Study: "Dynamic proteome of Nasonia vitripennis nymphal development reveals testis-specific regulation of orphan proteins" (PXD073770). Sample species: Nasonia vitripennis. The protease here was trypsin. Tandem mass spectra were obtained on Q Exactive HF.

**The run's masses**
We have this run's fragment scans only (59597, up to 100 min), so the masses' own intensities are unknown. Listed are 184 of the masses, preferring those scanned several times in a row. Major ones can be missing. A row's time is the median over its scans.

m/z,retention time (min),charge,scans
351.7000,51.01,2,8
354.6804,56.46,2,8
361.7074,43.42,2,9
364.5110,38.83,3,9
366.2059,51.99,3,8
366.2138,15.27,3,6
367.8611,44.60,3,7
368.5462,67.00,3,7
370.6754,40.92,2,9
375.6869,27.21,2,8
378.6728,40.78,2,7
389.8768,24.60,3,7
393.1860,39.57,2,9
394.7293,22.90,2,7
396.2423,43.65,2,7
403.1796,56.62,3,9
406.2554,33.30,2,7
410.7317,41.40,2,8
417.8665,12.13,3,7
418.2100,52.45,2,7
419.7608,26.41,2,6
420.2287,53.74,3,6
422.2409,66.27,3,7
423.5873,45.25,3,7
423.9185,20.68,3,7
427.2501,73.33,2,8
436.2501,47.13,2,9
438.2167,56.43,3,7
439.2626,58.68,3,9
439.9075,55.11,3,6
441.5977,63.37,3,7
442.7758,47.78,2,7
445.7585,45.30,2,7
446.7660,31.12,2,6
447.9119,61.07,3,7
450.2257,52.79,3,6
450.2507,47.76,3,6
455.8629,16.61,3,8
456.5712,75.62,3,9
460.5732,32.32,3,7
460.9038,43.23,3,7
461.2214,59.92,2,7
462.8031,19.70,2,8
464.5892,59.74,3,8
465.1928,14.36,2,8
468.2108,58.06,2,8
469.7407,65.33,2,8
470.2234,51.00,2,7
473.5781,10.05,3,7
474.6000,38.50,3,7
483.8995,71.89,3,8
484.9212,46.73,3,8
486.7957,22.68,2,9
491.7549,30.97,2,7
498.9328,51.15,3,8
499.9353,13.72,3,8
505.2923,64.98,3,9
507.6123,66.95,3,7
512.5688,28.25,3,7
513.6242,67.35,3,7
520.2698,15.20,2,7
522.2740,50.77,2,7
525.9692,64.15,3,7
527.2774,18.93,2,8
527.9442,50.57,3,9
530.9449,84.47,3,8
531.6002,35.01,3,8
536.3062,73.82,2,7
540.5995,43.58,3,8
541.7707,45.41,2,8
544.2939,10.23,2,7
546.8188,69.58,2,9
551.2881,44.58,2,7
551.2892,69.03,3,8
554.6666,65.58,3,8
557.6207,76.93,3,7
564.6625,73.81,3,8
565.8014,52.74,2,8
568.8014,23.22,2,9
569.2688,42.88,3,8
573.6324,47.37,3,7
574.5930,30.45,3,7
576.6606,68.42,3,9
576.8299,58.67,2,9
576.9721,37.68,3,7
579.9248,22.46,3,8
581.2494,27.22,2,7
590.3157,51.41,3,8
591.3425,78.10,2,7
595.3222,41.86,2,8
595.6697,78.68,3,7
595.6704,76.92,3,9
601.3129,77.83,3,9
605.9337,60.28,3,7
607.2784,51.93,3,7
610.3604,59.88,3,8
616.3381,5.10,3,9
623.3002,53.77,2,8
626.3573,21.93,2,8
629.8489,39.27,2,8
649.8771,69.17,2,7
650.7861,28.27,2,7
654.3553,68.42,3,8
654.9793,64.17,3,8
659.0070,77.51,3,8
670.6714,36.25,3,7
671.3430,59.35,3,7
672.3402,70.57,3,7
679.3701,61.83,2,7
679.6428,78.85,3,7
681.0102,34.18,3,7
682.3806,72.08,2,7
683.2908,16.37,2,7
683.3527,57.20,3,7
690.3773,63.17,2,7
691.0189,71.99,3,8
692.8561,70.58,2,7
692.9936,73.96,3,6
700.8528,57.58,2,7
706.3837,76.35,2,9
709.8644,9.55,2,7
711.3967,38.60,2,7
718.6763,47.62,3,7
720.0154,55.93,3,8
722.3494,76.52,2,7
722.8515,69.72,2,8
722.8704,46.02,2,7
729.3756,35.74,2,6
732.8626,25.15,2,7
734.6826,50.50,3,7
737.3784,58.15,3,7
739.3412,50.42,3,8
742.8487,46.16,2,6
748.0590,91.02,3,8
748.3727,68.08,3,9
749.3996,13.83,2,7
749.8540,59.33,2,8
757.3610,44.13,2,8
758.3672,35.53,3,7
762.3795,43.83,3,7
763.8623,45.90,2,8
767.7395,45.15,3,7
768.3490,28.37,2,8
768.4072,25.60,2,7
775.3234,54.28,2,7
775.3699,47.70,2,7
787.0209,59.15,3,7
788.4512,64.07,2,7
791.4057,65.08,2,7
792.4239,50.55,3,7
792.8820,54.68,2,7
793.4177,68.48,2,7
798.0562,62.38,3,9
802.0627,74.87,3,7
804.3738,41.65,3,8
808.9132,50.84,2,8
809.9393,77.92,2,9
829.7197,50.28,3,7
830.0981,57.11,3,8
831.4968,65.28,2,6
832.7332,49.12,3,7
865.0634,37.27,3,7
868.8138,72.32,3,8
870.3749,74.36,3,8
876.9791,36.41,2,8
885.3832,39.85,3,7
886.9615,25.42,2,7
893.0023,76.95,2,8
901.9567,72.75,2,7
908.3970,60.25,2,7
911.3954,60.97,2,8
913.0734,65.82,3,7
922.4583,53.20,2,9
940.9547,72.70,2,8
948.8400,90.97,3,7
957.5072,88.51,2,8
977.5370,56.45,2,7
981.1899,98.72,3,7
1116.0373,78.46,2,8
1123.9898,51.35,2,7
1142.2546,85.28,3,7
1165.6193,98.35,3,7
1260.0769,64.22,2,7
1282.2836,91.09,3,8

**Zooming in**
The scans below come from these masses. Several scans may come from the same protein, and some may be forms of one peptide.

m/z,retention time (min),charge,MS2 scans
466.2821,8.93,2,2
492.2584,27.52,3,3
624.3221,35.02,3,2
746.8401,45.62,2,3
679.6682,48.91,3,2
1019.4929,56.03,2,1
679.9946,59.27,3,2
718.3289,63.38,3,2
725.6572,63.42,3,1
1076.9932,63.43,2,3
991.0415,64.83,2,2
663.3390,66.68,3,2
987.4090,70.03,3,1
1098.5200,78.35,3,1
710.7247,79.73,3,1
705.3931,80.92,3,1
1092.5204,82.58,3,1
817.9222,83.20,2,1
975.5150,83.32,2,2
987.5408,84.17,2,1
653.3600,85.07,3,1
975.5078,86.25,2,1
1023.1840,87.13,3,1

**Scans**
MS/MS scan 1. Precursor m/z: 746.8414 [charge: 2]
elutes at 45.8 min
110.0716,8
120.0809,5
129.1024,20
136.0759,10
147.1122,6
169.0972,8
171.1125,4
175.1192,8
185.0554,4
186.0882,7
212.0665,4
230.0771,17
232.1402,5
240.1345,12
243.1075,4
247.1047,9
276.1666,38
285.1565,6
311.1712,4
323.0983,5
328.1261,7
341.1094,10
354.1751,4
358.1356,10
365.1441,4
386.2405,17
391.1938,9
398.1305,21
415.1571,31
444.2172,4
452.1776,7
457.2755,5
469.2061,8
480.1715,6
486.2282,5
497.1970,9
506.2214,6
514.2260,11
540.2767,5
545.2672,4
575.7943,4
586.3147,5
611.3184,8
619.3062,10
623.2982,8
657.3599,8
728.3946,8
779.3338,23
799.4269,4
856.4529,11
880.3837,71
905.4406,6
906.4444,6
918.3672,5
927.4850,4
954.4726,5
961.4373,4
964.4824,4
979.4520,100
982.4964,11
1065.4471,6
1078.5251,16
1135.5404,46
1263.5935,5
Annotation: {"y8": 979.4520, "y7": 880.3837, "y10": 1135.5404, "y2": 276.1666, "b4": 415.1571, "y6": 779.3338, "b4-17": 398.1305, "b2": 230.0771, "y9": 1078.5251, "b5": 514.2260, "b3": 358.1356, "b3-17": 341.1094, "y5": 619.3062, "y3": 391.1938, "b5-17": 497.1970, "y1": 175.1192, "y11-18^2": 623.2982, "int. QG": 186.0882, "int. QGV": 285.1565, "y4": 506.2214, "a5": 486.2282, "y11": 1263.5935, "b2-18": 212.0665, "y8-18": 961.4373, "int. NQ": 243.1075}
Hits:
1. DNQGVVTC(cam)LDDTR: 99%

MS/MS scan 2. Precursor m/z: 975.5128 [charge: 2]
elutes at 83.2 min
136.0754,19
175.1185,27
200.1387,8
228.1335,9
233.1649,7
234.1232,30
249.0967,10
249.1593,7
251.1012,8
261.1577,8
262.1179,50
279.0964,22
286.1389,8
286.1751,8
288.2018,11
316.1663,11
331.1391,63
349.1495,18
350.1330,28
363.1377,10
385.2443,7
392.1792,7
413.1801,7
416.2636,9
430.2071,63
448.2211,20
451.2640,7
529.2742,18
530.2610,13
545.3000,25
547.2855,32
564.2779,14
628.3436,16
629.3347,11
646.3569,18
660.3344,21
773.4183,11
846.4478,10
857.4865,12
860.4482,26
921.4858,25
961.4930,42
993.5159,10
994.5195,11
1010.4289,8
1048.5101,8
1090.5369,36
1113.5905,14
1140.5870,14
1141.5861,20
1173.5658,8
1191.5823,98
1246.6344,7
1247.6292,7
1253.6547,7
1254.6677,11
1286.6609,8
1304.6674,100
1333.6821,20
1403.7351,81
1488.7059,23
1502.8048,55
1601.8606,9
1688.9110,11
Annotation: {"y11": 1304.6674, "y10": 1191.5823, "y12": 1403.7351, "b4-18": 430.2071, "b3-18": 331.1391, "y13": 1502.8048, "b2": 262.1179, "y8": 961.4930, "y9": 1090.5369, "b5": 547.2855, "a2": 234.1232, "y1": 175.1185, "y7": 860.4482, "y4": 545.3000, "y5": 660.3344, "b4": 448.2211, "b5-18": 529.2742, "b6": 646.3569, "b3": 349.1495, "b6-18": 628.3436, "b5-17": 530.2610, "y6": 773.4183, "y15": 1688.9110, "b6-17": 629.3347, "y2": 288.2018, "y14": 1601.8606, "y3": 416.2636, "int. SVV": 286.1751, "y10-18": 1173.5658, "y11-18": 1286.6609, "int. SVVV": 385.2443}
Hits:
1. NFSVVVITETSLDEQLR: 99%

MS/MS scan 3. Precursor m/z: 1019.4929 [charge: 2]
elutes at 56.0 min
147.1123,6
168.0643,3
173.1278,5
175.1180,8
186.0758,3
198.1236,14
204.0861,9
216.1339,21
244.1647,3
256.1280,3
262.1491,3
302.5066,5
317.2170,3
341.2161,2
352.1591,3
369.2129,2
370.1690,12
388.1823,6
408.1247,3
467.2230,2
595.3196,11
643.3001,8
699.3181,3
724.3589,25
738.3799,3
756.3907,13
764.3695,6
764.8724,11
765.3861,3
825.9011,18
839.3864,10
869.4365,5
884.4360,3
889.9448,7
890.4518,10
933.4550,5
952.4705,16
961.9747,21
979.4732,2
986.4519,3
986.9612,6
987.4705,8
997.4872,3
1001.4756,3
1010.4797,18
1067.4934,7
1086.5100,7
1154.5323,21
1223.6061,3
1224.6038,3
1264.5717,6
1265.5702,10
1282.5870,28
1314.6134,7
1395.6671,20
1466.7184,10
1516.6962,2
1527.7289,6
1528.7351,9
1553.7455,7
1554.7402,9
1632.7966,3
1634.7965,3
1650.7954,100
Annotation: {"y15": 1650.7954, "y11": 1282.5870, "y6": 724.3589, "y18^2": 961.9747, "int. SK": 216.1339, "y10": 1154.5323, "y12": 1395.6671, "y15^2": 825.9011, "precursor-18^2": 1010.4797, "y8": 952.4705, "int. SK-18": 198.1236, "b8": 756.3907, "b4-18": 370.1690, "y5": 595.3196, "y11-17": 1265.5702, "y13": 1466.7184, "y7": 839.3864, "y16^2 iso1": 890.4518, "y14 iso1": 1554.7402, "y1": 175.1180, "b7": 643.3001, "y9": 1067.4934, "b11": 1086.5100, "y14": 1553.7455, "y16^2": 889.9448, "b13": 1314.6134, "b4": 388.1823, "y11-18": 1264.5717, "y17^2": 933.4550, "y15-18": 1632.7966, "y2": 262.1491, "b9": 884.4360, "b8-18": 738.3799, "int. PSA": 256.1280, "int. PSAI": 369.2129, "b5-18": 467.2230}
Hits:
1. N(deam)GSKPSAIQSDIDEGLYSR: 99%

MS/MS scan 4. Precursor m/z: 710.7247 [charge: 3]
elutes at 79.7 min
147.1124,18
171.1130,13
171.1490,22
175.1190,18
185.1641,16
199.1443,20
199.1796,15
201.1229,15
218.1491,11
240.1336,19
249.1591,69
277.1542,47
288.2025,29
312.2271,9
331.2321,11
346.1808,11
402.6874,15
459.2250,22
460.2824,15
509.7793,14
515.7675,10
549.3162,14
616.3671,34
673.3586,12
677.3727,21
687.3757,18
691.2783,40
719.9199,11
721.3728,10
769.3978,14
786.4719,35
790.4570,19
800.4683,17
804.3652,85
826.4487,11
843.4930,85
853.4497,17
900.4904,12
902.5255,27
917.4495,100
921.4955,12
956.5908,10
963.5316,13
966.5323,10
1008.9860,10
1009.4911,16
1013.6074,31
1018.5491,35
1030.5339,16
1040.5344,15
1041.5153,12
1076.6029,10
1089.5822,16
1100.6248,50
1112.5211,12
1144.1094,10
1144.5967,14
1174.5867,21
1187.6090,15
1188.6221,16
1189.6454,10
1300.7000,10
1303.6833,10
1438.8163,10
Annotation: {"b8": 917.4495, "b7": 804.3652, "y9": 843.4930, "y12": 1100.6248, "b6": 691.2783, "y8": 786.4719, "y6": 616.3671, "y11": 1013.6074, "b8^2": 459.2250, "b11": 1174.5867, "y1": 147.1124, "b8-64": 853.4497, "b9": 1030.5339, "y4": 460.2824, "b7^2": 402.6874, "y2-17": 201.1229, "y3": 331.2321, "y2": 218.1491, "b9-64": 966.5323, "y10": 956.5908, "b9^2": 515.7675}
Hits:
1. RM(ox)ANSDILISGLGGLGVEIAK: 99%
Looks chimeric with: LGYVC(cam)PHDVAPMLQQFVR/3 at m/z 710.69, with b2 171.1130, y1 175.1190, y4 549.3162, y5 677.3727, y6 790.4570, y7 921.4955, y8 1018.5491, y9 1089.5822, b10 1112.5211, y11 1303.6833

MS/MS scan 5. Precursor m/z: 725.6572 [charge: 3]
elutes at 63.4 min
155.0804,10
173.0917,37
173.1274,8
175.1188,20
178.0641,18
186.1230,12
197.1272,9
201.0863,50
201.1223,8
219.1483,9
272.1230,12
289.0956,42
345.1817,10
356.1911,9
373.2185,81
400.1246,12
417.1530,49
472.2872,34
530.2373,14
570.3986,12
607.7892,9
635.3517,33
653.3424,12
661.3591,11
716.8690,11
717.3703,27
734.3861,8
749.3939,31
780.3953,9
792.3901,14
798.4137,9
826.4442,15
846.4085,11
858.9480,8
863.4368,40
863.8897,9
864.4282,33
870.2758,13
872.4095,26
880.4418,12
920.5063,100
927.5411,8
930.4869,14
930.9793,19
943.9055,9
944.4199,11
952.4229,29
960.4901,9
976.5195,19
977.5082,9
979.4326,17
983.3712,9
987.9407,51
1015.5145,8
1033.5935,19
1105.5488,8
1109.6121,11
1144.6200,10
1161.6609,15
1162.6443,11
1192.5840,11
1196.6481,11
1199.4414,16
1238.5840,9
Annotation: -
Hits: unidentified

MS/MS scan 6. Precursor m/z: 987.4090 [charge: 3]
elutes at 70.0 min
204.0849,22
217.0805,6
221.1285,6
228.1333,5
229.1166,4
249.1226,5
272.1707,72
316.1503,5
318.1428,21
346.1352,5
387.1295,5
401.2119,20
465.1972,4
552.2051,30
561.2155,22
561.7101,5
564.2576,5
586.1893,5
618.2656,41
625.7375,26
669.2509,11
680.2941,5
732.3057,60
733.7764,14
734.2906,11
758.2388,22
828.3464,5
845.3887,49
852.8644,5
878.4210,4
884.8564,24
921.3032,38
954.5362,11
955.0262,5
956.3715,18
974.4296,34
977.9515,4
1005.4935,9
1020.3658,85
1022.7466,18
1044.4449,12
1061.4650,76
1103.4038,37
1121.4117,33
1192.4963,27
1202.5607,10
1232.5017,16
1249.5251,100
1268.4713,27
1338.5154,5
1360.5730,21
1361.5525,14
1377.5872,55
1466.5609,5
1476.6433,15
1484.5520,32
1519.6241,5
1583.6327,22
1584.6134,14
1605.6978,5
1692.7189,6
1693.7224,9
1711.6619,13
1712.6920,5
Annotation: {"y11": 1249.5251, "b9": 1020.3658, "y9": 1061.4650, "y2": 272.1707, "y6": 732.3057, "y12": 1377.5872, "y7": 845.3887, "y5": 618.2656, "b8": 921.3032, "b10-18": 1103.4038, "y8": 974.4296, "b10": 1121.4117, "b13": 1484.5520, "b10-18^2": 552.2051, "y10": 1192.4963, "b11": 1268.4713, "b11-18^2": 625.7375, "b16^2": 884.8564, "b7": 758.2388, "b14": 1583.6327, "b10^2": 561.2155, "y12-17": 1360.5730, "y3": 401.2119, "b9-64": 956.3715, "y11-17": 1232.5017, "y13": 1476.6433, "b13-18^2": 733.7764, "b15": 1711.6619, "y9-17": 1044.4449, "b12-18^2": 669.2509, "y15 iso1": 1693.7224, "int. TF-28": 221.1285, "y15": 1692.7189, "int. SE": 217.0805, "b14-64": 1519.6241, "int. VQ": 228.1333, "b13-18": 1466.5609, "y14": 1605.6978, "y12-18^2": 680.2941, "int. TF": 249.1226, "b5": 586.1893, "int. C(cam)EP": 387.1295, "int. SEV": 316.1503, "int. EV": 229.1166, "int. TFSE": 465.1972}
Hits:
1. HGM(ox)EDGDYVTFSEVQGMSELNGC(cam)EPR: 99%

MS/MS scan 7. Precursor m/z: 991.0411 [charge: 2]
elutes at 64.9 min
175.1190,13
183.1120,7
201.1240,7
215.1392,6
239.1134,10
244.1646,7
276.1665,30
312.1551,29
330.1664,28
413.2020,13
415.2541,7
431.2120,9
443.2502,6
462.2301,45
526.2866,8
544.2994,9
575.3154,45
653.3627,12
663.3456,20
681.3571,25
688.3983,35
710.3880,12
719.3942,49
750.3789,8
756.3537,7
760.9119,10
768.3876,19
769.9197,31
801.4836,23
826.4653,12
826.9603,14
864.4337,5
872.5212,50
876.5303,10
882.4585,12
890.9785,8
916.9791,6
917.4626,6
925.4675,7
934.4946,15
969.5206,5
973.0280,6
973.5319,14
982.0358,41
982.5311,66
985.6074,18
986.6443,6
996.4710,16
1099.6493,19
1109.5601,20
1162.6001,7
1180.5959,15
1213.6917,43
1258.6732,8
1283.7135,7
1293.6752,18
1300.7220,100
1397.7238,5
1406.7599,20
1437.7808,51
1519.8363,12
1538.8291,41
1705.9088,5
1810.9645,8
Annotation: {"y12": 1300.7220, "precursor-17^2": 982.5311, "y13": 1437.7808, "y8": 872.5212, "y13^2": 719.3942, "y5": 575.3154, "y4": 462.2301, "y11": 1213.6917, "y14": 1538.8291, "precursor-18^2": 982.0358, "y6": 688.3983, "y14^2": 769.9197, "y2": 276.1665, "b3-18": 312.1551, "b3": 330.1664, "b6": 681.3571, "y7": 801.4836, "b6-18": 663.3456, "b10": 1109.5601, "b13": 1406.7599, "b7": 768.3876, "y10": 1099.6493, "b12": 1293.6752, "y9": 985.6074, "b9": 996.4710, "y17^2": 934.4946, "b11": 1180.5959, "y15^2 iso1": 826.9603, "y1": 175.1190, "b14": 1519.8363, "a6": 653.3627, "y13-18^2": 710.3880, "y15^2": 826.4653, "int. TH": 239.1134, "y14-18^2": 760.9119, "int. SEIT": 431.2120, "b5": 544.2994, "b5-18": 526.2866, "y16^2": 890.9785, "b7-18": 750.3789, "a4": 415.2541, "b2-18": 183.1120, "b2": 201.1240, "b4": 443.2502, "int. IT": 215.1392, "b16": 1705.9088}
Hits:
1. ISEITHSNNIALIIGETR: 99%

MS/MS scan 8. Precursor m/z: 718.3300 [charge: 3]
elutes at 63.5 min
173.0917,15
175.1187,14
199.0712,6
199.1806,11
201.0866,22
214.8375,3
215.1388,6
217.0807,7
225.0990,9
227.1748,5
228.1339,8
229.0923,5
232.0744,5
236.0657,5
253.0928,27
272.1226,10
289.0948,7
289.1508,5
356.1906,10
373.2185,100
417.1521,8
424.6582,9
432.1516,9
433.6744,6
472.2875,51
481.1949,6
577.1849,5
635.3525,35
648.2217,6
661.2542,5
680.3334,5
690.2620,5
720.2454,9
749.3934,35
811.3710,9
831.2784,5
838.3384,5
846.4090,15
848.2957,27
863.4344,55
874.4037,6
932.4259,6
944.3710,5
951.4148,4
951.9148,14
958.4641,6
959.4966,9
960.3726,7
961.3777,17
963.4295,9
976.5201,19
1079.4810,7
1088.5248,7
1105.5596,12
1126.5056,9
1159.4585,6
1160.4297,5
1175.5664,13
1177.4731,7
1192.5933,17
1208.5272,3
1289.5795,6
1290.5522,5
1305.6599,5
Annotation: {"y3": 373.2185, "y7": 863.4344, "y4": 472.2875, "y6": 749.3934, "y5": 635.3525, "b7": 848.2957, "b2": 201.0866, "y8": 976.5201, "b8": 961.3777, "y10": 1192.5933, "y7-17": 846.4090, "a2": 173.0917, "y1": 175.1187, "y10-17": 1175.5664, "y9": 1105.5596, "y3-17": 356.1906, "b3": 272.1226, "b6": 720.2454, "y8-17": 959.4966, "b4": 432.1516, "y4-17^2": 228.1339, "int. C(cam)QQ": 417.1521, "b10": 1177.4731, "int. SE": 217.0807, "y9-17": 1088.5248, "int. C(cam)Q": 289.0948, "b10-18": 1159.4585, "int. SE-18": 199.0712, "y15-18^2": 932.4259, "b8-17": 944.3710, "b11": 1290.5522, "int. AC(cam)": 232.0744, "b7-17": 831.2784, "y11": 1305.6599, "int. C(cam)C(cam)QQ": 577.1849, "b10-17": 1160.4297, "int. NN": 229.0923}
Hits:
1. AEAC(cam)C(cam)QQLSELNNYVPTR: 99%

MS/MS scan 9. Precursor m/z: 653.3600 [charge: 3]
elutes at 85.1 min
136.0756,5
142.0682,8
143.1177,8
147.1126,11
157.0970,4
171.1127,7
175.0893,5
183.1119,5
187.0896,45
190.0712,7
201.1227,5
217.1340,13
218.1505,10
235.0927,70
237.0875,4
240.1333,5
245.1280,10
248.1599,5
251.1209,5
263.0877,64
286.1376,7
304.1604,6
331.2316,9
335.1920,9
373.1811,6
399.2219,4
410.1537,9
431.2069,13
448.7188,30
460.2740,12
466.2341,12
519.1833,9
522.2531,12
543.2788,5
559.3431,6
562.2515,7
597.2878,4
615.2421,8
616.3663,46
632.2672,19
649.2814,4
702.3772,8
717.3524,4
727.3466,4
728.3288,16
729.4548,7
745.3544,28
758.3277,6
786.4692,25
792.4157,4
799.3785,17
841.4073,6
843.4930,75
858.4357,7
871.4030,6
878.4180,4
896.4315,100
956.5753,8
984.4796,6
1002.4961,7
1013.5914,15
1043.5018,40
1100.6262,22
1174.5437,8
Against scan 4, the neutral mass is about 172.09 Da lighter. The peaks in common include scan 4's y3, y4, y6, y8, y9, y10, y11 and y12. Shifted by that mass: scan 4's b6 to 519.1833 (b5 here), b7 to 632.2672 (b6 here), b8 to 745.3544 (b7 here), b9 to 858.4357 (b8 here), b11 to 1002.4961 (b10 here).
Annotation: {"y9": 843.4930, "y6": 616.3663, "b7": 745.3544, "y8": 786.4692, "y12": 1100.6262, "b6": 632.2672, "b7-17": 728.3288, "y11": 1013.5914, "y4": 460.2740, "y1": 147.1126, "y2": 218.1505, "b5": 519.1833, "y3": 331.2316, "b6-17": 615.2421, "y10": 956.5753, "b10": 1002.4961, "y7": 729.4548, "b8": 858.4357, "int. GVE": 286.1376, "y5": 559.3431, "b10-18": 984.4796, "b8-17": 841.4073, "a2": 175.0893, "y2-17": 201.1227, "int. LGVE": 399.2219, "b7-18": 727.3466, "a7": 717.3524}
Hits:
1. MANSDILISGLGGLGVEIAK: 99%
Looks chimeric with: MMFPFWMSTK/2 at m/z 653.29, with y2 248.1599, b2 263.0877, y3 335.1920, b3 410.1537, y4 466.2341, y6 799.3785, y7 896.4315, y8 1043.5018, y9 1174.5437

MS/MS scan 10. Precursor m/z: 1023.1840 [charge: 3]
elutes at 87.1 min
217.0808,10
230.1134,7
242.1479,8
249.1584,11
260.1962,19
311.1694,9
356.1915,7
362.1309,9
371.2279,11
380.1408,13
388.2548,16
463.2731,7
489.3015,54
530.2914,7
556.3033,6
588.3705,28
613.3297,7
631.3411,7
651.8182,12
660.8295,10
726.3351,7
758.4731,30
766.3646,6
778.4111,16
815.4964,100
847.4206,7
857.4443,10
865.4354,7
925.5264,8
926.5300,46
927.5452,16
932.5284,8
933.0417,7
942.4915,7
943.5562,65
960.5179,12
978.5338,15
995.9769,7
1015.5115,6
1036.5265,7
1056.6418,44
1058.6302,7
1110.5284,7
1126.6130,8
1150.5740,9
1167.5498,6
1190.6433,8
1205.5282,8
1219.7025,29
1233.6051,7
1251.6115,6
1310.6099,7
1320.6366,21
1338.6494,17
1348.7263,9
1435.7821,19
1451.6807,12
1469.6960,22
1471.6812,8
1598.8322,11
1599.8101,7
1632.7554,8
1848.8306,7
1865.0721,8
Annotation: {"y8": 815.4964, "y9": 943.5562, "y4": 489.3015, "y9-17": 926.5300, "y10": 1056.6418, "y7": 758.4731, "y11": 1219.7025, "y5": 588.3705, "b14": 1469.6960, "b13-18": 1320.6366, "y13": 1435.7821, "y2": 260.1962, "b13": 1338.6494, "b7": 778.4111, "y3": 388.2548, "b9": 978.5338, "int. YSE": 380.1408, "b14-18": 1451.6807, "b9-18": 960.5179, "y3-17": 371.2279, "y14": 1598.8322, "int. DT": 217.0808, "y12": 1348.7263, "int. YSE-18": 362.1309, "b11": 1150.5740, "int. IQ": 242.1479, "b15": 1632.7554, "b12-18": 1233.6051, "y9-18^2": 463.2731, "int. TQ": 230.1134, "b5": 530.2914, "b17": 1848.8306, "b6-18": 613.3297, "b8": 865.4354, "int. IQGG": 356.1915, "b6": 631.3411, "b12": 1251.6115}
Hits:
1. VLGPYTFSIGDTSMYSEYIQGGIVTQIK: 99%

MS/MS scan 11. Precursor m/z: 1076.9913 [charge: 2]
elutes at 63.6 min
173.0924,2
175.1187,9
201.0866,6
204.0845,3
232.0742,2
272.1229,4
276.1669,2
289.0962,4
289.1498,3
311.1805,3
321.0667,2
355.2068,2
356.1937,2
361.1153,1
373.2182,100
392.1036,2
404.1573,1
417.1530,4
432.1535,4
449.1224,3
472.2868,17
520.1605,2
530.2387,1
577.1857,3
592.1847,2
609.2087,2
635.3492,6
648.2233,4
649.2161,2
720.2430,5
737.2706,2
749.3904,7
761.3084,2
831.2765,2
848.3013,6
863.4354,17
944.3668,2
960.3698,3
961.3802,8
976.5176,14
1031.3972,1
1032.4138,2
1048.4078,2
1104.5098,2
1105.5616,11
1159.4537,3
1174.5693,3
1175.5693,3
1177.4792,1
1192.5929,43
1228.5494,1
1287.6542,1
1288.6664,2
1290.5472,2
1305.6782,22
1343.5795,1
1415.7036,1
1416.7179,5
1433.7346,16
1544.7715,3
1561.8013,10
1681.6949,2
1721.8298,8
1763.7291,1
The same neutral mass as scan 8, in a different charge state and at about the same time. The peaks in common include that scan's y4, y5, y6, y7, y8, y9, y10 and y11.
Annotation: {"y3": 373.2182, "y10": 1192.5929, "y11": 1305.6782, "y4": 472.2868, "y7": 863.4354, "y12": 1433.7346, "y8": 976.5176, "y9": 1105.5616, "y13": 1561.8013, "y1": 175.1187, "b8": 961.3802, "y14": 1721.8298, "y6": 749.3904, "y5": 635.3492, "b7": 848.3013, "b2": 201.0866, "y12-17": 1416.7179, "b6": 720.2430, "int. C(cam)QQ": 417.1530, "b4": 432.1535, "b3": 272.1229, "int. C(cam)Q": 289.0962, "y13-17": 1544.7715, "int. C(cam)C(cam)QQ": 577.1857, "y10-17": 1175.5693, "b10-18": 1159.4537, "b8-17": 944.3668, "int. C(cam)C(cam)": 321.0667, "int. AC(cam)C(cam)": 392.1036, "b14": 1681.6949, "y3-17": 356.1937, "int. AC(cam)": 232.0742, "y3-18": 355.2068, "y2": 276.1669, "b9": 1048.4078, "a2": 173.0924, "b11": 1290.5472, "b5": 592.1847, "b7-17": 831.2765, "int. AC(cam)C(cam)Q": 520.1605, "b9-17": 1031.3972, "int. EAC(cam)": 361.1153, "a4": 404.1573, "b15-17": 1763.7291, "int. C(cam)QQL": 530.2387}
Hits:
1. AEAC(cam)C(cam)QQLSELNNYVPTR: 99%

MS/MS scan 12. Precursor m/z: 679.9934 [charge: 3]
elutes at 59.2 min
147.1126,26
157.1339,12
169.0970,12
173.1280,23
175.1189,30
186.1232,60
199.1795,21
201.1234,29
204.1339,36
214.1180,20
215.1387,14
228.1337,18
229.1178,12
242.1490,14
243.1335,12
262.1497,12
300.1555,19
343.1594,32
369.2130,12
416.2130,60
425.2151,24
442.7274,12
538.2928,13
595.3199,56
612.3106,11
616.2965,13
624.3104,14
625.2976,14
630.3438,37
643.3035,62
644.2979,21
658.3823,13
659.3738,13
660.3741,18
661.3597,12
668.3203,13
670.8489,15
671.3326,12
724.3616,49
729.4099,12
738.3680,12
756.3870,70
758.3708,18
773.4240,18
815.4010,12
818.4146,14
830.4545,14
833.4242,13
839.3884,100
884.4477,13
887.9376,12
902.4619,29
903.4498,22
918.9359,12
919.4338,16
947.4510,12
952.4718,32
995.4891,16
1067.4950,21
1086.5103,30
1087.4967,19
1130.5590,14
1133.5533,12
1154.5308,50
Same neutral mass as scan 3, in a different charge state, but 3 min later. The peaks in common include scan 3's y1, y2, y5, y6, y7, y8, y9 and y10.
Annotation: {"y7": 839.3884, "b8": 756.3870, "b7": 643.3035, "y5": 595.3199, "y10": 1154.5308, "y6": 724.3616, "y8": 952.4718, "b11": 1086.5103, "y1": 175.1189, "int. DI-28": 201.1234, "y3": 425.2151, "y9": 1067.4950, "int. EGL": 300.1555, "b7-18": 625.2976, "int. IQ": 242.1490, "b9": 884.4477, "y4": 538.2928, "b9^2": 442.7274, "int. DI": 229.1178, "int. PSAI": 369.2130, "y2": 262.1497}
Hits:
1. N(deam)GSKPSAIQSDIDEGLYSR: 95%

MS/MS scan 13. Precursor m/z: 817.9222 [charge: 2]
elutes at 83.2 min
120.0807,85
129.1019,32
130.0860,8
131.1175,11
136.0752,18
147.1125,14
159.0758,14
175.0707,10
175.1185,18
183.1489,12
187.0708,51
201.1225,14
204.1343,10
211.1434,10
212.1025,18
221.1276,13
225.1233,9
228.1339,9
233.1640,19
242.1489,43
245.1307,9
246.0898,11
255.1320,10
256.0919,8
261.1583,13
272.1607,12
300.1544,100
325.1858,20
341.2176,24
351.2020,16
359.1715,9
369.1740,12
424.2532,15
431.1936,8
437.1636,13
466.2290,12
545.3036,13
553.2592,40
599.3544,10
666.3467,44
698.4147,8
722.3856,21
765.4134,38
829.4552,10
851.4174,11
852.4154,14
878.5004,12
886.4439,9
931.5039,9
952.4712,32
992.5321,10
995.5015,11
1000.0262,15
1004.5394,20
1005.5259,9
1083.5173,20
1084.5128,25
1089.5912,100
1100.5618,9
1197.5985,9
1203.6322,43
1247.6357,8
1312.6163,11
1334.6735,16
Annotation: {"b3": 300.1544, "y10": 1089.5912, "F immonium": 120.0807, "b2": 187.0708, "y6": 666.3467, "y11": 1203.6322, "y5": 553.2592, "y7": 765.4134, "y1-18": 129.1019, "int. PNI": 325.1858, "int. NP": 212.1025, "y12": 1334.6735, "y3": 351.2020, "int. PNIV": 424.2532, "y1": 147.1125, "a2": 159.0758, "int. IS": 201.1225, "y10^2": 545.3036, "y8": 878.5004, "a3": 272.1607, "y4": 466.2290, "int. MN": 246.0898, "y9": 992.5321, "y2": 204.1343, "int. LM": 245.1307, "int. NI": 228.1339, "int. LMN": 359.1715, "b4": 431.1936, "y1-17": 130.0860}
Hits:
1. DALMNPNIVISDFGK via the M+1 peak: 99%

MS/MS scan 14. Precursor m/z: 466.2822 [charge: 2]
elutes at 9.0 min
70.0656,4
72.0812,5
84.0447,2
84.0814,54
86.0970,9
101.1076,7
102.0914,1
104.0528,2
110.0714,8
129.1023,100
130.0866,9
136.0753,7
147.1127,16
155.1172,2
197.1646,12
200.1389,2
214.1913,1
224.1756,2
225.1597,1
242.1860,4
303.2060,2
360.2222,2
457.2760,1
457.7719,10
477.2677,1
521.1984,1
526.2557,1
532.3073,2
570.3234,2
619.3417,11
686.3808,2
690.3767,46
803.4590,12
Annotation: {"y1-18": 129.1023, "K-17 immonium": 84.0814, "y8": 690.3767, "y1": 147.1127, "y9": 803.4590, "y7": 619.3417, "precursor-17^2": 457.7719, "y1-17": 130.0866, "L/I immonium": 86.0970, "a1": 101.1076, "V immonium": 72.0812, "b2": 242.1860, "y4": 360.2222, "y3": 303.2060, "b2-18": 224.1756, "y6": 532.3073, "b8": 686.3808, "b2-17": 225.1597, "a2": 214.1913, "precursor-18^2": 457.2760}
Hits:
1. KIASTAGGVK: 99%

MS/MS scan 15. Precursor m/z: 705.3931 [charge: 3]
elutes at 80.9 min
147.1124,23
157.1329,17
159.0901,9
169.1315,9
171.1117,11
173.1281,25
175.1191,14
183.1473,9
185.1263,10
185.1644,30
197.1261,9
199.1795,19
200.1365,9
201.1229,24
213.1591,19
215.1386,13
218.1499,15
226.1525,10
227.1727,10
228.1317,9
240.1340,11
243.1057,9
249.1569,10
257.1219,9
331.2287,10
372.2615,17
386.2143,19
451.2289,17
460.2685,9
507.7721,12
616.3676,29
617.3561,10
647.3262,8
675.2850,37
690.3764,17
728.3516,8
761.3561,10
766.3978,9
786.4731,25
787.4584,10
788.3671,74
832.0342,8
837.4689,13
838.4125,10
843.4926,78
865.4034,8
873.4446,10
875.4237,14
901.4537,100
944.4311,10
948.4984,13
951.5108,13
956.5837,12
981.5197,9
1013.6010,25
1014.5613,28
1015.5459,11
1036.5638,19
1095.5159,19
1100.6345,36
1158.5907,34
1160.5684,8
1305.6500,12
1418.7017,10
Relative to scan 4, this peptide measures about 15.99 Da lighter. Recurring here: that scan's y2, y3, y6, y8, y9, y10, y11 and y12. Moved by the same mass, divided by the ion's charge: scan 4's b6 to 675.2850, b7 to 788.3671, b8 to 901.4537, b8^2 to 451.2289, b9^2 to 507.7721.
Annotation: {"b8": 901.4537, "y9": 843.4926, "b7": 788.3671, "b6": 675.2850, "y12": 1100.6345, "b11": 1158.5907, "y6": 616.3676, "y11": 1013.6010, "y8": 786.4731, "y2-17": 201.1229, "y1": 147.1124, "int. IL-28": 199.1795, "int. IA-28": 157.1329, "b8^2": 451.2289, "y2": 218.1499, "b9^2": 507.7721, "y10": 956.5837, "int. GL": 171.1117, "int. IA": 185.1263, "y3": 331.2287, "int. IL": 227.1727, "y4": 460.2685, "int. GLG": 228.1317}
Hits:
1. RMANSDILISGLGGLGVEIAK: 99%

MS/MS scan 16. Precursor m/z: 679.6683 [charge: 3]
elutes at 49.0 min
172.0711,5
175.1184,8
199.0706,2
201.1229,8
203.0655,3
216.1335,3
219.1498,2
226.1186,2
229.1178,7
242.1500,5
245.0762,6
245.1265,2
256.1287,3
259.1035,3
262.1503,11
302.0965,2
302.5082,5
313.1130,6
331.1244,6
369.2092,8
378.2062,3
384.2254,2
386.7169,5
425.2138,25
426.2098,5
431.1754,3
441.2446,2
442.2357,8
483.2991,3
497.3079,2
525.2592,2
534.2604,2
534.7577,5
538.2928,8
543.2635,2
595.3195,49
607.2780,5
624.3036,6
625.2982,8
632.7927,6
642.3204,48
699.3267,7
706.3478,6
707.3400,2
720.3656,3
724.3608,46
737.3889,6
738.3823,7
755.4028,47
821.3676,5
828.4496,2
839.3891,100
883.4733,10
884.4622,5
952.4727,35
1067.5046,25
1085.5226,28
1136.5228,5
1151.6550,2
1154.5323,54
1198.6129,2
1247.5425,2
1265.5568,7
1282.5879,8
Relative to scan 12, this peptide measures about 0.98 Da lighter. The peaks in common include that scan's y3, y4, y5, y6, y7, y8, y9 and y10. Moved by the same mass, divided by the ion's charge: that scan's b7 to 642.3204, b8 to 755.4028, b9^2 to 442.2357, b11 to 1085.5226.
Annotation: {"y7": 839.3891, "y10": 1154.5323, "y5": 595.3195, "b7": 642.3204, "b8": 755.4028, "y6": 724.3608, "y8": 952.4727, "b11": 1085.5226, "y9": 1067.5046, "y3": 425.2138, "y2": 262.1503, "int. DI-28": 201.1229, "b9^2": 442.2357, "b7-17": 625.2982, "y1": 175.1184, "y4": 538.2928, "y11": 1282.5879, "b8-17": 738.3823, "y11-17": 1265.5568, "int. DI": 229.1178, "b8-18": 737.3889, "int. QSD": 331.1244, "int. QSD-18": 313.1130, "y11-18^2": 632.7927, "y6-18": 706.3478, "int. DE": 245.0762, "b7-18": 624.3036, "int. IQ": 242.1500, "y10-18": 1136.5228, "b2": 172.0711, "b11-17^2": 534.7577, "int. SD": 203.0655, "b8^2": 378.2062, "int. SK": 216.1335, "b3": 259.1035, "int. PSA": 256.1287, "int. SDID": 431.1754, "y6-17": 707.3400, "b12": 1198.6129, "int. DEG": 302.0965, "int. KPSA": 384.2254, "y2-17": 245.1265, "b11^2": 543.2635}
Hits:
1. NGSKPSAIQSDIDEGLYSR: 99%

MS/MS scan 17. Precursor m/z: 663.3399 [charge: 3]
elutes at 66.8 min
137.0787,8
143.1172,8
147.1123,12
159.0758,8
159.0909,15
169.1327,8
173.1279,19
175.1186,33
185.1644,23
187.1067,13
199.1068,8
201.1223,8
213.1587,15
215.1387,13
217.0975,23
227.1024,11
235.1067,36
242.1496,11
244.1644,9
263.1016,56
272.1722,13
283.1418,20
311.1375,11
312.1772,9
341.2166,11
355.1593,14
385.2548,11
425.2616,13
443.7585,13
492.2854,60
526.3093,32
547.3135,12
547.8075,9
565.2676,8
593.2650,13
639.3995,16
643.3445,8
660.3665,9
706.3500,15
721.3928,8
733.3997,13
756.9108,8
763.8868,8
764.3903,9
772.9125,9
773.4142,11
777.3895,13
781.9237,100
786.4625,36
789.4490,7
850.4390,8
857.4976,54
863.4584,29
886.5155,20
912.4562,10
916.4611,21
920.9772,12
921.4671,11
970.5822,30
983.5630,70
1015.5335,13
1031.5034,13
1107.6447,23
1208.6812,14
Annotation: {"y13^2": 781.9237, "b2": 263.1016, "y7": 857.4976, "y6": 786.4625, "a2": 235.1067, "y1": 175.1186, "y4": 526.3093, "y8": 970.5822, "y14^2": 863.4584, "y9": 1107.6447, "y5": 639.3995, "int. PEQTHL": 706.3500, "int. PEQ": 355.1593, "y10": 1208.6812, "int. IT": 215.1387, "b10-17^2": 593.2650, "y3": 425.2616, "y12^2": 733.3997, "y15^2": 920.9772, "int. PE": 227.1024, "y13-17^2": 773.4142, "y15-17^2": 912.4562, "y11-17^2": 660.3665, "y13-18^2": 772.9125, "y2": 312.1772, "int. PE-28": 199.1068}
Hits:
1. FDYPEQTHLAFITLHR: 99%

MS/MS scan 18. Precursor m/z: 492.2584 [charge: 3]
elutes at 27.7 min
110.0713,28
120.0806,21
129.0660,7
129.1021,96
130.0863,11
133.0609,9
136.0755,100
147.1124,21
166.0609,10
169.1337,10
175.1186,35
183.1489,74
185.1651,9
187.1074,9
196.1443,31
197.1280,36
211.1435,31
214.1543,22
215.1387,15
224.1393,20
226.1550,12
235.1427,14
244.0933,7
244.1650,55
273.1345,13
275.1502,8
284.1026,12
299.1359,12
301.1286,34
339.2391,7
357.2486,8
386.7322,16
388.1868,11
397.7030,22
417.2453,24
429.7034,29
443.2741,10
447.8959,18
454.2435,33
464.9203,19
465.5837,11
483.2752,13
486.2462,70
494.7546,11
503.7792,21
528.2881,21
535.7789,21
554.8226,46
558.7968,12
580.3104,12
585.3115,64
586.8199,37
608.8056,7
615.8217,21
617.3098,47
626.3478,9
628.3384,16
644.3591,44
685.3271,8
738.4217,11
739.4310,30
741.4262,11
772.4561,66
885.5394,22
Annotation: {"Y immonium": 136.0755, "y8^2": 486.2462, "y10-64^2": 585.3115, "y10^2": 617.3098, "y1": 175.1186, "y8-64^2": 454.2435, "y7^2": 429.7034, "H immonium": 110.0713, "y7-64^2": 397.7030, "a2": 214.1543, "y9-64^2": 503.7792, "y9^2": 535.7789, "b2-18": 224.1393, "b3-17": 388.1868, "y4^2": 275.1502}
Hits:
1. QLYVLGHDAM(ox)RR: 99%

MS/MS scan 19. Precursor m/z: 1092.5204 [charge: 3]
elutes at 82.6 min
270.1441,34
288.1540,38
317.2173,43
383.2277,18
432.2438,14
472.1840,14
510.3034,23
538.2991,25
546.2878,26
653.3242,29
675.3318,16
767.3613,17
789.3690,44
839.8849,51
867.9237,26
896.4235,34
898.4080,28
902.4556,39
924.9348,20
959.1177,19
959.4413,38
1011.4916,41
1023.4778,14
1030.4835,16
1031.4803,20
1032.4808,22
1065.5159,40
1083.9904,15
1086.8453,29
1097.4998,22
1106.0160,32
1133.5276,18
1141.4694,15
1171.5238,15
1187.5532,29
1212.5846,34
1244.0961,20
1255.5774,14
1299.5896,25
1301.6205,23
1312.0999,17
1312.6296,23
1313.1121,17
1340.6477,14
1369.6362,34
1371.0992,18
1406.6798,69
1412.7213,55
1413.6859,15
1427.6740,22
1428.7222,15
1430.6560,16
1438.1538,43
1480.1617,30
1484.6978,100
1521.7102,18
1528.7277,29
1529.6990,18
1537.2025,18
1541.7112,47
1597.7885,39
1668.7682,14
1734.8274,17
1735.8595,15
Annotation: {"y13": 1484.6978, "b14^2": 839.8849, "b13": 1541.7112, "y7": 789.3690, "y3": 317.2173, "y24^2": 1438.1538, "b9": 1011.4916, "y9": 1065.5159, "y8": 902.4556, "y14": 1597.7885, "b17-18^2": 959.4413, "b3": 288.1540, "b15^2": 896.4235, "y10": 1212.5846, "y23^2": 1369.6362, "b3-18": 270.1441, "b19^2": 1106.0160, "b25^2": 1480.1617, "b6": 653.3242, "b20^2": 1187.5532, "precursor-17^3": 1086.8453, "b8": 898.4080, "y15^2": 867.9237, "y5": 546.2878, "b5": 538.2991, "b11": 1299.5896, "a5": 510.3034, "y12": 1427.6740, "b19-17^2": 1097.4998, "b18^2": 1032.4808, "b21^2": 1244.0961, "b16^2": 924.9348, "b4-18": 383.2277, "y22^2": 1312.0999, "y15": 1734.8274, "b7": 767.3613, "y6": 675.3318, "y26^3": 1030.4835, "b10": 1171.5238, "y11": 1340.6477, "y4": 432.2438, "b18-18^2": 1023.4778}
Hits:
1. SVTLHDNMIC(cam)QIEHLGSQFYLNENDIGK: 99%

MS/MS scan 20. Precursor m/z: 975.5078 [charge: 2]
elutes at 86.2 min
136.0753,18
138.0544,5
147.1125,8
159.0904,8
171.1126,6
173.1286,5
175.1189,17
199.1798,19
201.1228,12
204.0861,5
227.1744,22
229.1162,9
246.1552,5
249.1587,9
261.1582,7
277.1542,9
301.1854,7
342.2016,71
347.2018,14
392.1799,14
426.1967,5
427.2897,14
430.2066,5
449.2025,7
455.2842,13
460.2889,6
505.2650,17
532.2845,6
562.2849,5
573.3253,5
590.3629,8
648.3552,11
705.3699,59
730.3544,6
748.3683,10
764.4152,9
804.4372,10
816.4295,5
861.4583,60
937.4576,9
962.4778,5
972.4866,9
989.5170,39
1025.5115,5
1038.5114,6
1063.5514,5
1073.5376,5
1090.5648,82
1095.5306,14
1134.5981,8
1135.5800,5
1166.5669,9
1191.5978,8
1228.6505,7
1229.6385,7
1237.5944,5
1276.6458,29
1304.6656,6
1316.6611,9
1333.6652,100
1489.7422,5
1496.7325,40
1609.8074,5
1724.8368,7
Same precursor as scan 2, but 3 min later. The peaks in common include scan 2's y1, y10 and y11.
Annotation: {"b10": 1090.5648, "b9": 989.5170, "y1": 175.1189, "b9-17": 972.4866, "y10": 1191.5978, "y11": 1304.6656, "b10-17": 1073.5376, "b4-18": 430.2066}
Hits:
1. NFSVVVITETSLDEQLR: 50%
2. something else: 50%

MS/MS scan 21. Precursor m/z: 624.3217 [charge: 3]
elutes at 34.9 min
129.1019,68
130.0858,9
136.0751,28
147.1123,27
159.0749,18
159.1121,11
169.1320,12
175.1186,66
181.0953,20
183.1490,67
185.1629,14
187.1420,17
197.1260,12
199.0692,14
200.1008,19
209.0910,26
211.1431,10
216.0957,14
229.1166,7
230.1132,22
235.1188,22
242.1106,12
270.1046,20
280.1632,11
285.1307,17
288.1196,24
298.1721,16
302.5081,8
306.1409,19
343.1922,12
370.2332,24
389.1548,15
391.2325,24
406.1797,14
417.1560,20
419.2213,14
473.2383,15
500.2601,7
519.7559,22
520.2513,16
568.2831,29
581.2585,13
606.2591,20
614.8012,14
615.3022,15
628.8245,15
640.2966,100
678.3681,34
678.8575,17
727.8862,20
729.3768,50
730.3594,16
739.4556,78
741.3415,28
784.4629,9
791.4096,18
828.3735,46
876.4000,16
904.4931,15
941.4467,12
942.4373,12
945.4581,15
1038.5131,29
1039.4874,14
Annotation: {"y6": 739.4556, "y1": 175.1186, "y12^2": 678.3681, "y6^2": 370.2332, "b3": 288.1196, "b3-18": 270.1046, "b4": 417.1560, "y11^2": 628.8245, "b6": 615.3022, "b2-18": 199.0692}
Hits:
1. (ac)-SSAEVVESSVDPPNKKR: 90%

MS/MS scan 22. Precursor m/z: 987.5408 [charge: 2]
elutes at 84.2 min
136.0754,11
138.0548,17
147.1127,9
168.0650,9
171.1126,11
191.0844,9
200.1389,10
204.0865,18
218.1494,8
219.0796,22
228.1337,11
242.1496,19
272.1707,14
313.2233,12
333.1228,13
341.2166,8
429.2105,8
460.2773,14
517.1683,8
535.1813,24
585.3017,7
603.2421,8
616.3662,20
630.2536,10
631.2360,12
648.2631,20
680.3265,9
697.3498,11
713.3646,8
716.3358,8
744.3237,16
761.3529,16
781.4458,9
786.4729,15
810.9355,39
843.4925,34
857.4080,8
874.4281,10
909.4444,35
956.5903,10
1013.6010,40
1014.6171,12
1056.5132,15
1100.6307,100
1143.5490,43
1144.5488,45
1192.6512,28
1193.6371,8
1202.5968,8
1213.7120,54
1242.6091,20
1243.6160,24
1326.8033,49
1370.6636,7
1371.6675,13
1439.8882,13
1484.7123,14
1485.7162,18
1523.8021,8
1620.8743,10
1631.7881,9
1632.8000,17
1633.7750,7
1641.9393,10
Relative to scan 9, this peptide measures about 16.01 Da heavier. Shared peaks include that scan's y1, y2, y4, y6, y8, y9, y11 and y12. Moved by the same mass: that scan's b5 to 535.1813, b6 to 648.2631, b7 to 761.3529, b8 to 874.4281.
Annotation: {"y12": 1100.6307, "y13": 1213.7120, "y14": 1326.8033, "y11": 1013.6010, "y9": 843.4925, "b5": 535.1813, "b2": 219.0796, "y6": 616.3662, "b6": 648.2631, "b7-17": 744.3237, "b7": 761.3529, "y8": 786.4729, "y4": 460.2773, "b3": 333.1228, "y15": 1439.8882, "y3-18": 313.2233, "b6-17": 631.2360, "int. GLG": 228.1337, "b7-64": 697.3498, "int. GL": 171.1126, "y17": 1641.9393, "y2-18": 200.1389, "b8": 874.4281, "b6-18": 630.2536, "a2": 191.0844, "y1": 147.1127, "y2": 218.1494, "b8-17": 857.4080, "int. LGGL": 341.2166, "b5-18": 517.1683}
Hits:
1. M(ox)ANSDILISGLGGLGVEIAK: 90%

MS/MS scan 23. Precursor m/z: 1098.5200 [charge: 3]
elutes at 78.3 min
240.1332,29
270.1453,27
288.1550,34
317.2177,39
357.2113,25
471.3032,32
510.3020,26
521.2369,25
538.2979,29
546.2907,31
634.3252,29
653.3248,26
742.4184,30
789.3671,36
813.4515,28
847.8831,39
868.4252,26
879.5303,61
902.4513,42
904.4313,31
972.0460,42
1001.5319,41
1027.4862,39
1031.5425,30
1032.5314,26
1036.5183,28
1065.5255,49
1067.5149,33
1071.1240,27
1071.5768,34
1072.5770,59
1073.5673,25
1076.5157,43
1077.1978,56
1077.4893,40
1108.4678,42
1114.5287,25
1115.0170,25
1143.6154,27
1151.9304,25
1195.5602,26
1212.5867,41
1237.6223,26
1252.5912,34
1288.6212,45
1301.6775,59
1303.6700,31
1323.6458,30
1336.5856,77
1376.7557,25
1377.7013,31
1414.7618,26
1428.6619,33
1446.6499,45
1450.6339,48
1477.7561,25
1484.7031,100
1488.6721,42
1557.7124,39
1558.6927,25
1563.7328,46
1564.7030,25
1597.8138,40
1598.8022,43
Annotation: {"y13": 1484.7031, "y9": 1065.5255, "precursor-64^3": 1076.5157, "y8": 902.4513, "y10": 1212.5867, "y3": 317.2177, "b9": 1027.4862, "b14^2": 847.8831, "b13": 1557.7124, "y7": 789.3671, "b3": 288.1550, "b12": 1428.6619, "b15^2": 904.4313, "y5": 546.2907, "b5": 538.2979, "b3-18": 270.1453, "b6": 653.3248, "b20^2": 1195.5602, "a5": 510.3020, "b27-17^2": 1564.7030}
Hits:
1. SVTLHDNM(ox)IC(cam)QIEHLGSQFYLNENDIGK via the M+2 peak: 98%

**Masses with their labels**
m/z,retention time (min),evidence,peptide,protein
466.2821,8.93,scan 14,KIASTAGGVK,E1 ubiquitin-activating enzyme (A0A7M7T829)
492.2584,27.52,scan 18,QLYVLGHDAM(ox)RR,E1 ubiquitin-activating enzyme (A0A7M7T829)
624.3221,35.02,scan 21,(ac)-SSAEVVESSVDPPNKKR,E1 ubiquitin-activating enzyme (A0A7M7T829)
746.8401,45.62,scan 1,DNQGVVTC(cam)LDDTR,E1 ubiquitin-activating enzyme (A0A7M7T829)
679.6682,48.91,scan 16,NGSKPSAIQSDIDEGLYSR,E1 ubiquitin-activating enzyme (A0A7M7T829)
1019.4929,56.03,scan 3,N(deam)GSKPSAIQSDIDEGLYSR,E1 ubiquitin-activating enzyme (A0A7M7T829)
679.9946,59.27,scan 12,N(deam)GSKPSAIQSDIDEGLYSR,E1 ubiquitin-activating enzyme (A0A7M7T829)
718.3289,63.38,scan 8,AEAC(cam)C(cam)QQLSELNNYVPTR,E1 ubiquitin-activating enzyme (A0A7M7T829)
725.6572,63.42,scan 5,unlabelled,-
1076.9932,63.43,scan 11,AEAC(cam)C(cam)QQLSELNNYVPTR,E1 ubiquitin-activating enzyme (A0A7M7T829)
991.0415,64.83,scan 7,ISEITHSNNIALIIGETR,E1 ubiquitin-activating enzyme (A0A7M7T829)
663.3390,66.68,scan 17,FDYPEQTHLAFITLHR,E1 ubiquitin-activating enzyme (A0A7M7T829)
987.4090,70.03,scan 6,HGM(ox)EDGDYVTFSEVQGMSELNGC(cam)EPR,E1 ubiquitin-activating enzyme (A0A7M7T829)
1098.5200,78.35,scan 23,SVTLHDNM(ox)IC(cam)QIEHLGSQFYLNENDIGK via the M+2 peak,E1 ubiquitin-activating enzyme (A0A7M7T829)
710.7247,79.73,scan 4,RM(ox)ANSDILISGLGGLGVEIAK,E1 ubiquitin-activating enzyme (A0A7M7T829)
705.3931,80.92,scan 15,RMANSDILISGLGGLGVEIAK,E1 ubiquitin-activating enzyme (A0A7M7T829)
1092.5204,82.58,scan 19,SVTLHDNMIC(cam)QIEHLGSQFYLNENDIGK,E1 ubiquitin-activating enzyme (A0A7M7T829)
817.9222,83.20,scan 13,DALMNPNIVISDFGK via the M+1 peak,E1 ubiquitin-activating enzyme (A0A7M7T829)
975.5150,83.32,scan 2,NFSVVVITETSLDEQLR,E1 ubiquitin-activating enzyme (A0A7M7T829)
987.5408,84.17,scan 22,M(ox)ANSDILISGLGGLGVEIAK,E1 ubiquitin-activating enzyme (A0A7M7T829)
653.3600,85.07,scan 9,MANSDILISGLGGLGVEIAK,E1 ubiquitin-activating enzyme (A0A7M7T829)
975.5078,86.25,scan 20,NFSVVVITETSLDEQLR (uncertain),"E1 ubiquitin-activating enzyme (A0A7M7T829), if the peptide is right"
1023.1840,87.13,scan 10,VLGPYTFSIGDTSMYSEYIQGGIVTQIK,E1 ubiquitin-activating enzyme (A0A7M7T829)

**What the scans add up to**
- Scans 1, 2, 3, 4, 6, 7, 8, 9, 10, 11, 12, 13, 14, 15, 16, 17, 18, 19, 21, 22 and 23: 15 peptides of E1 ubiquitin-activating enzyme (A0A7M7T829). These scans cover residues 2-28, 39-89, 98-125, 128-145, 158-192, 227-265, 269-296 and 308-338 of its 1050 residues. Scan 20 may belong here too.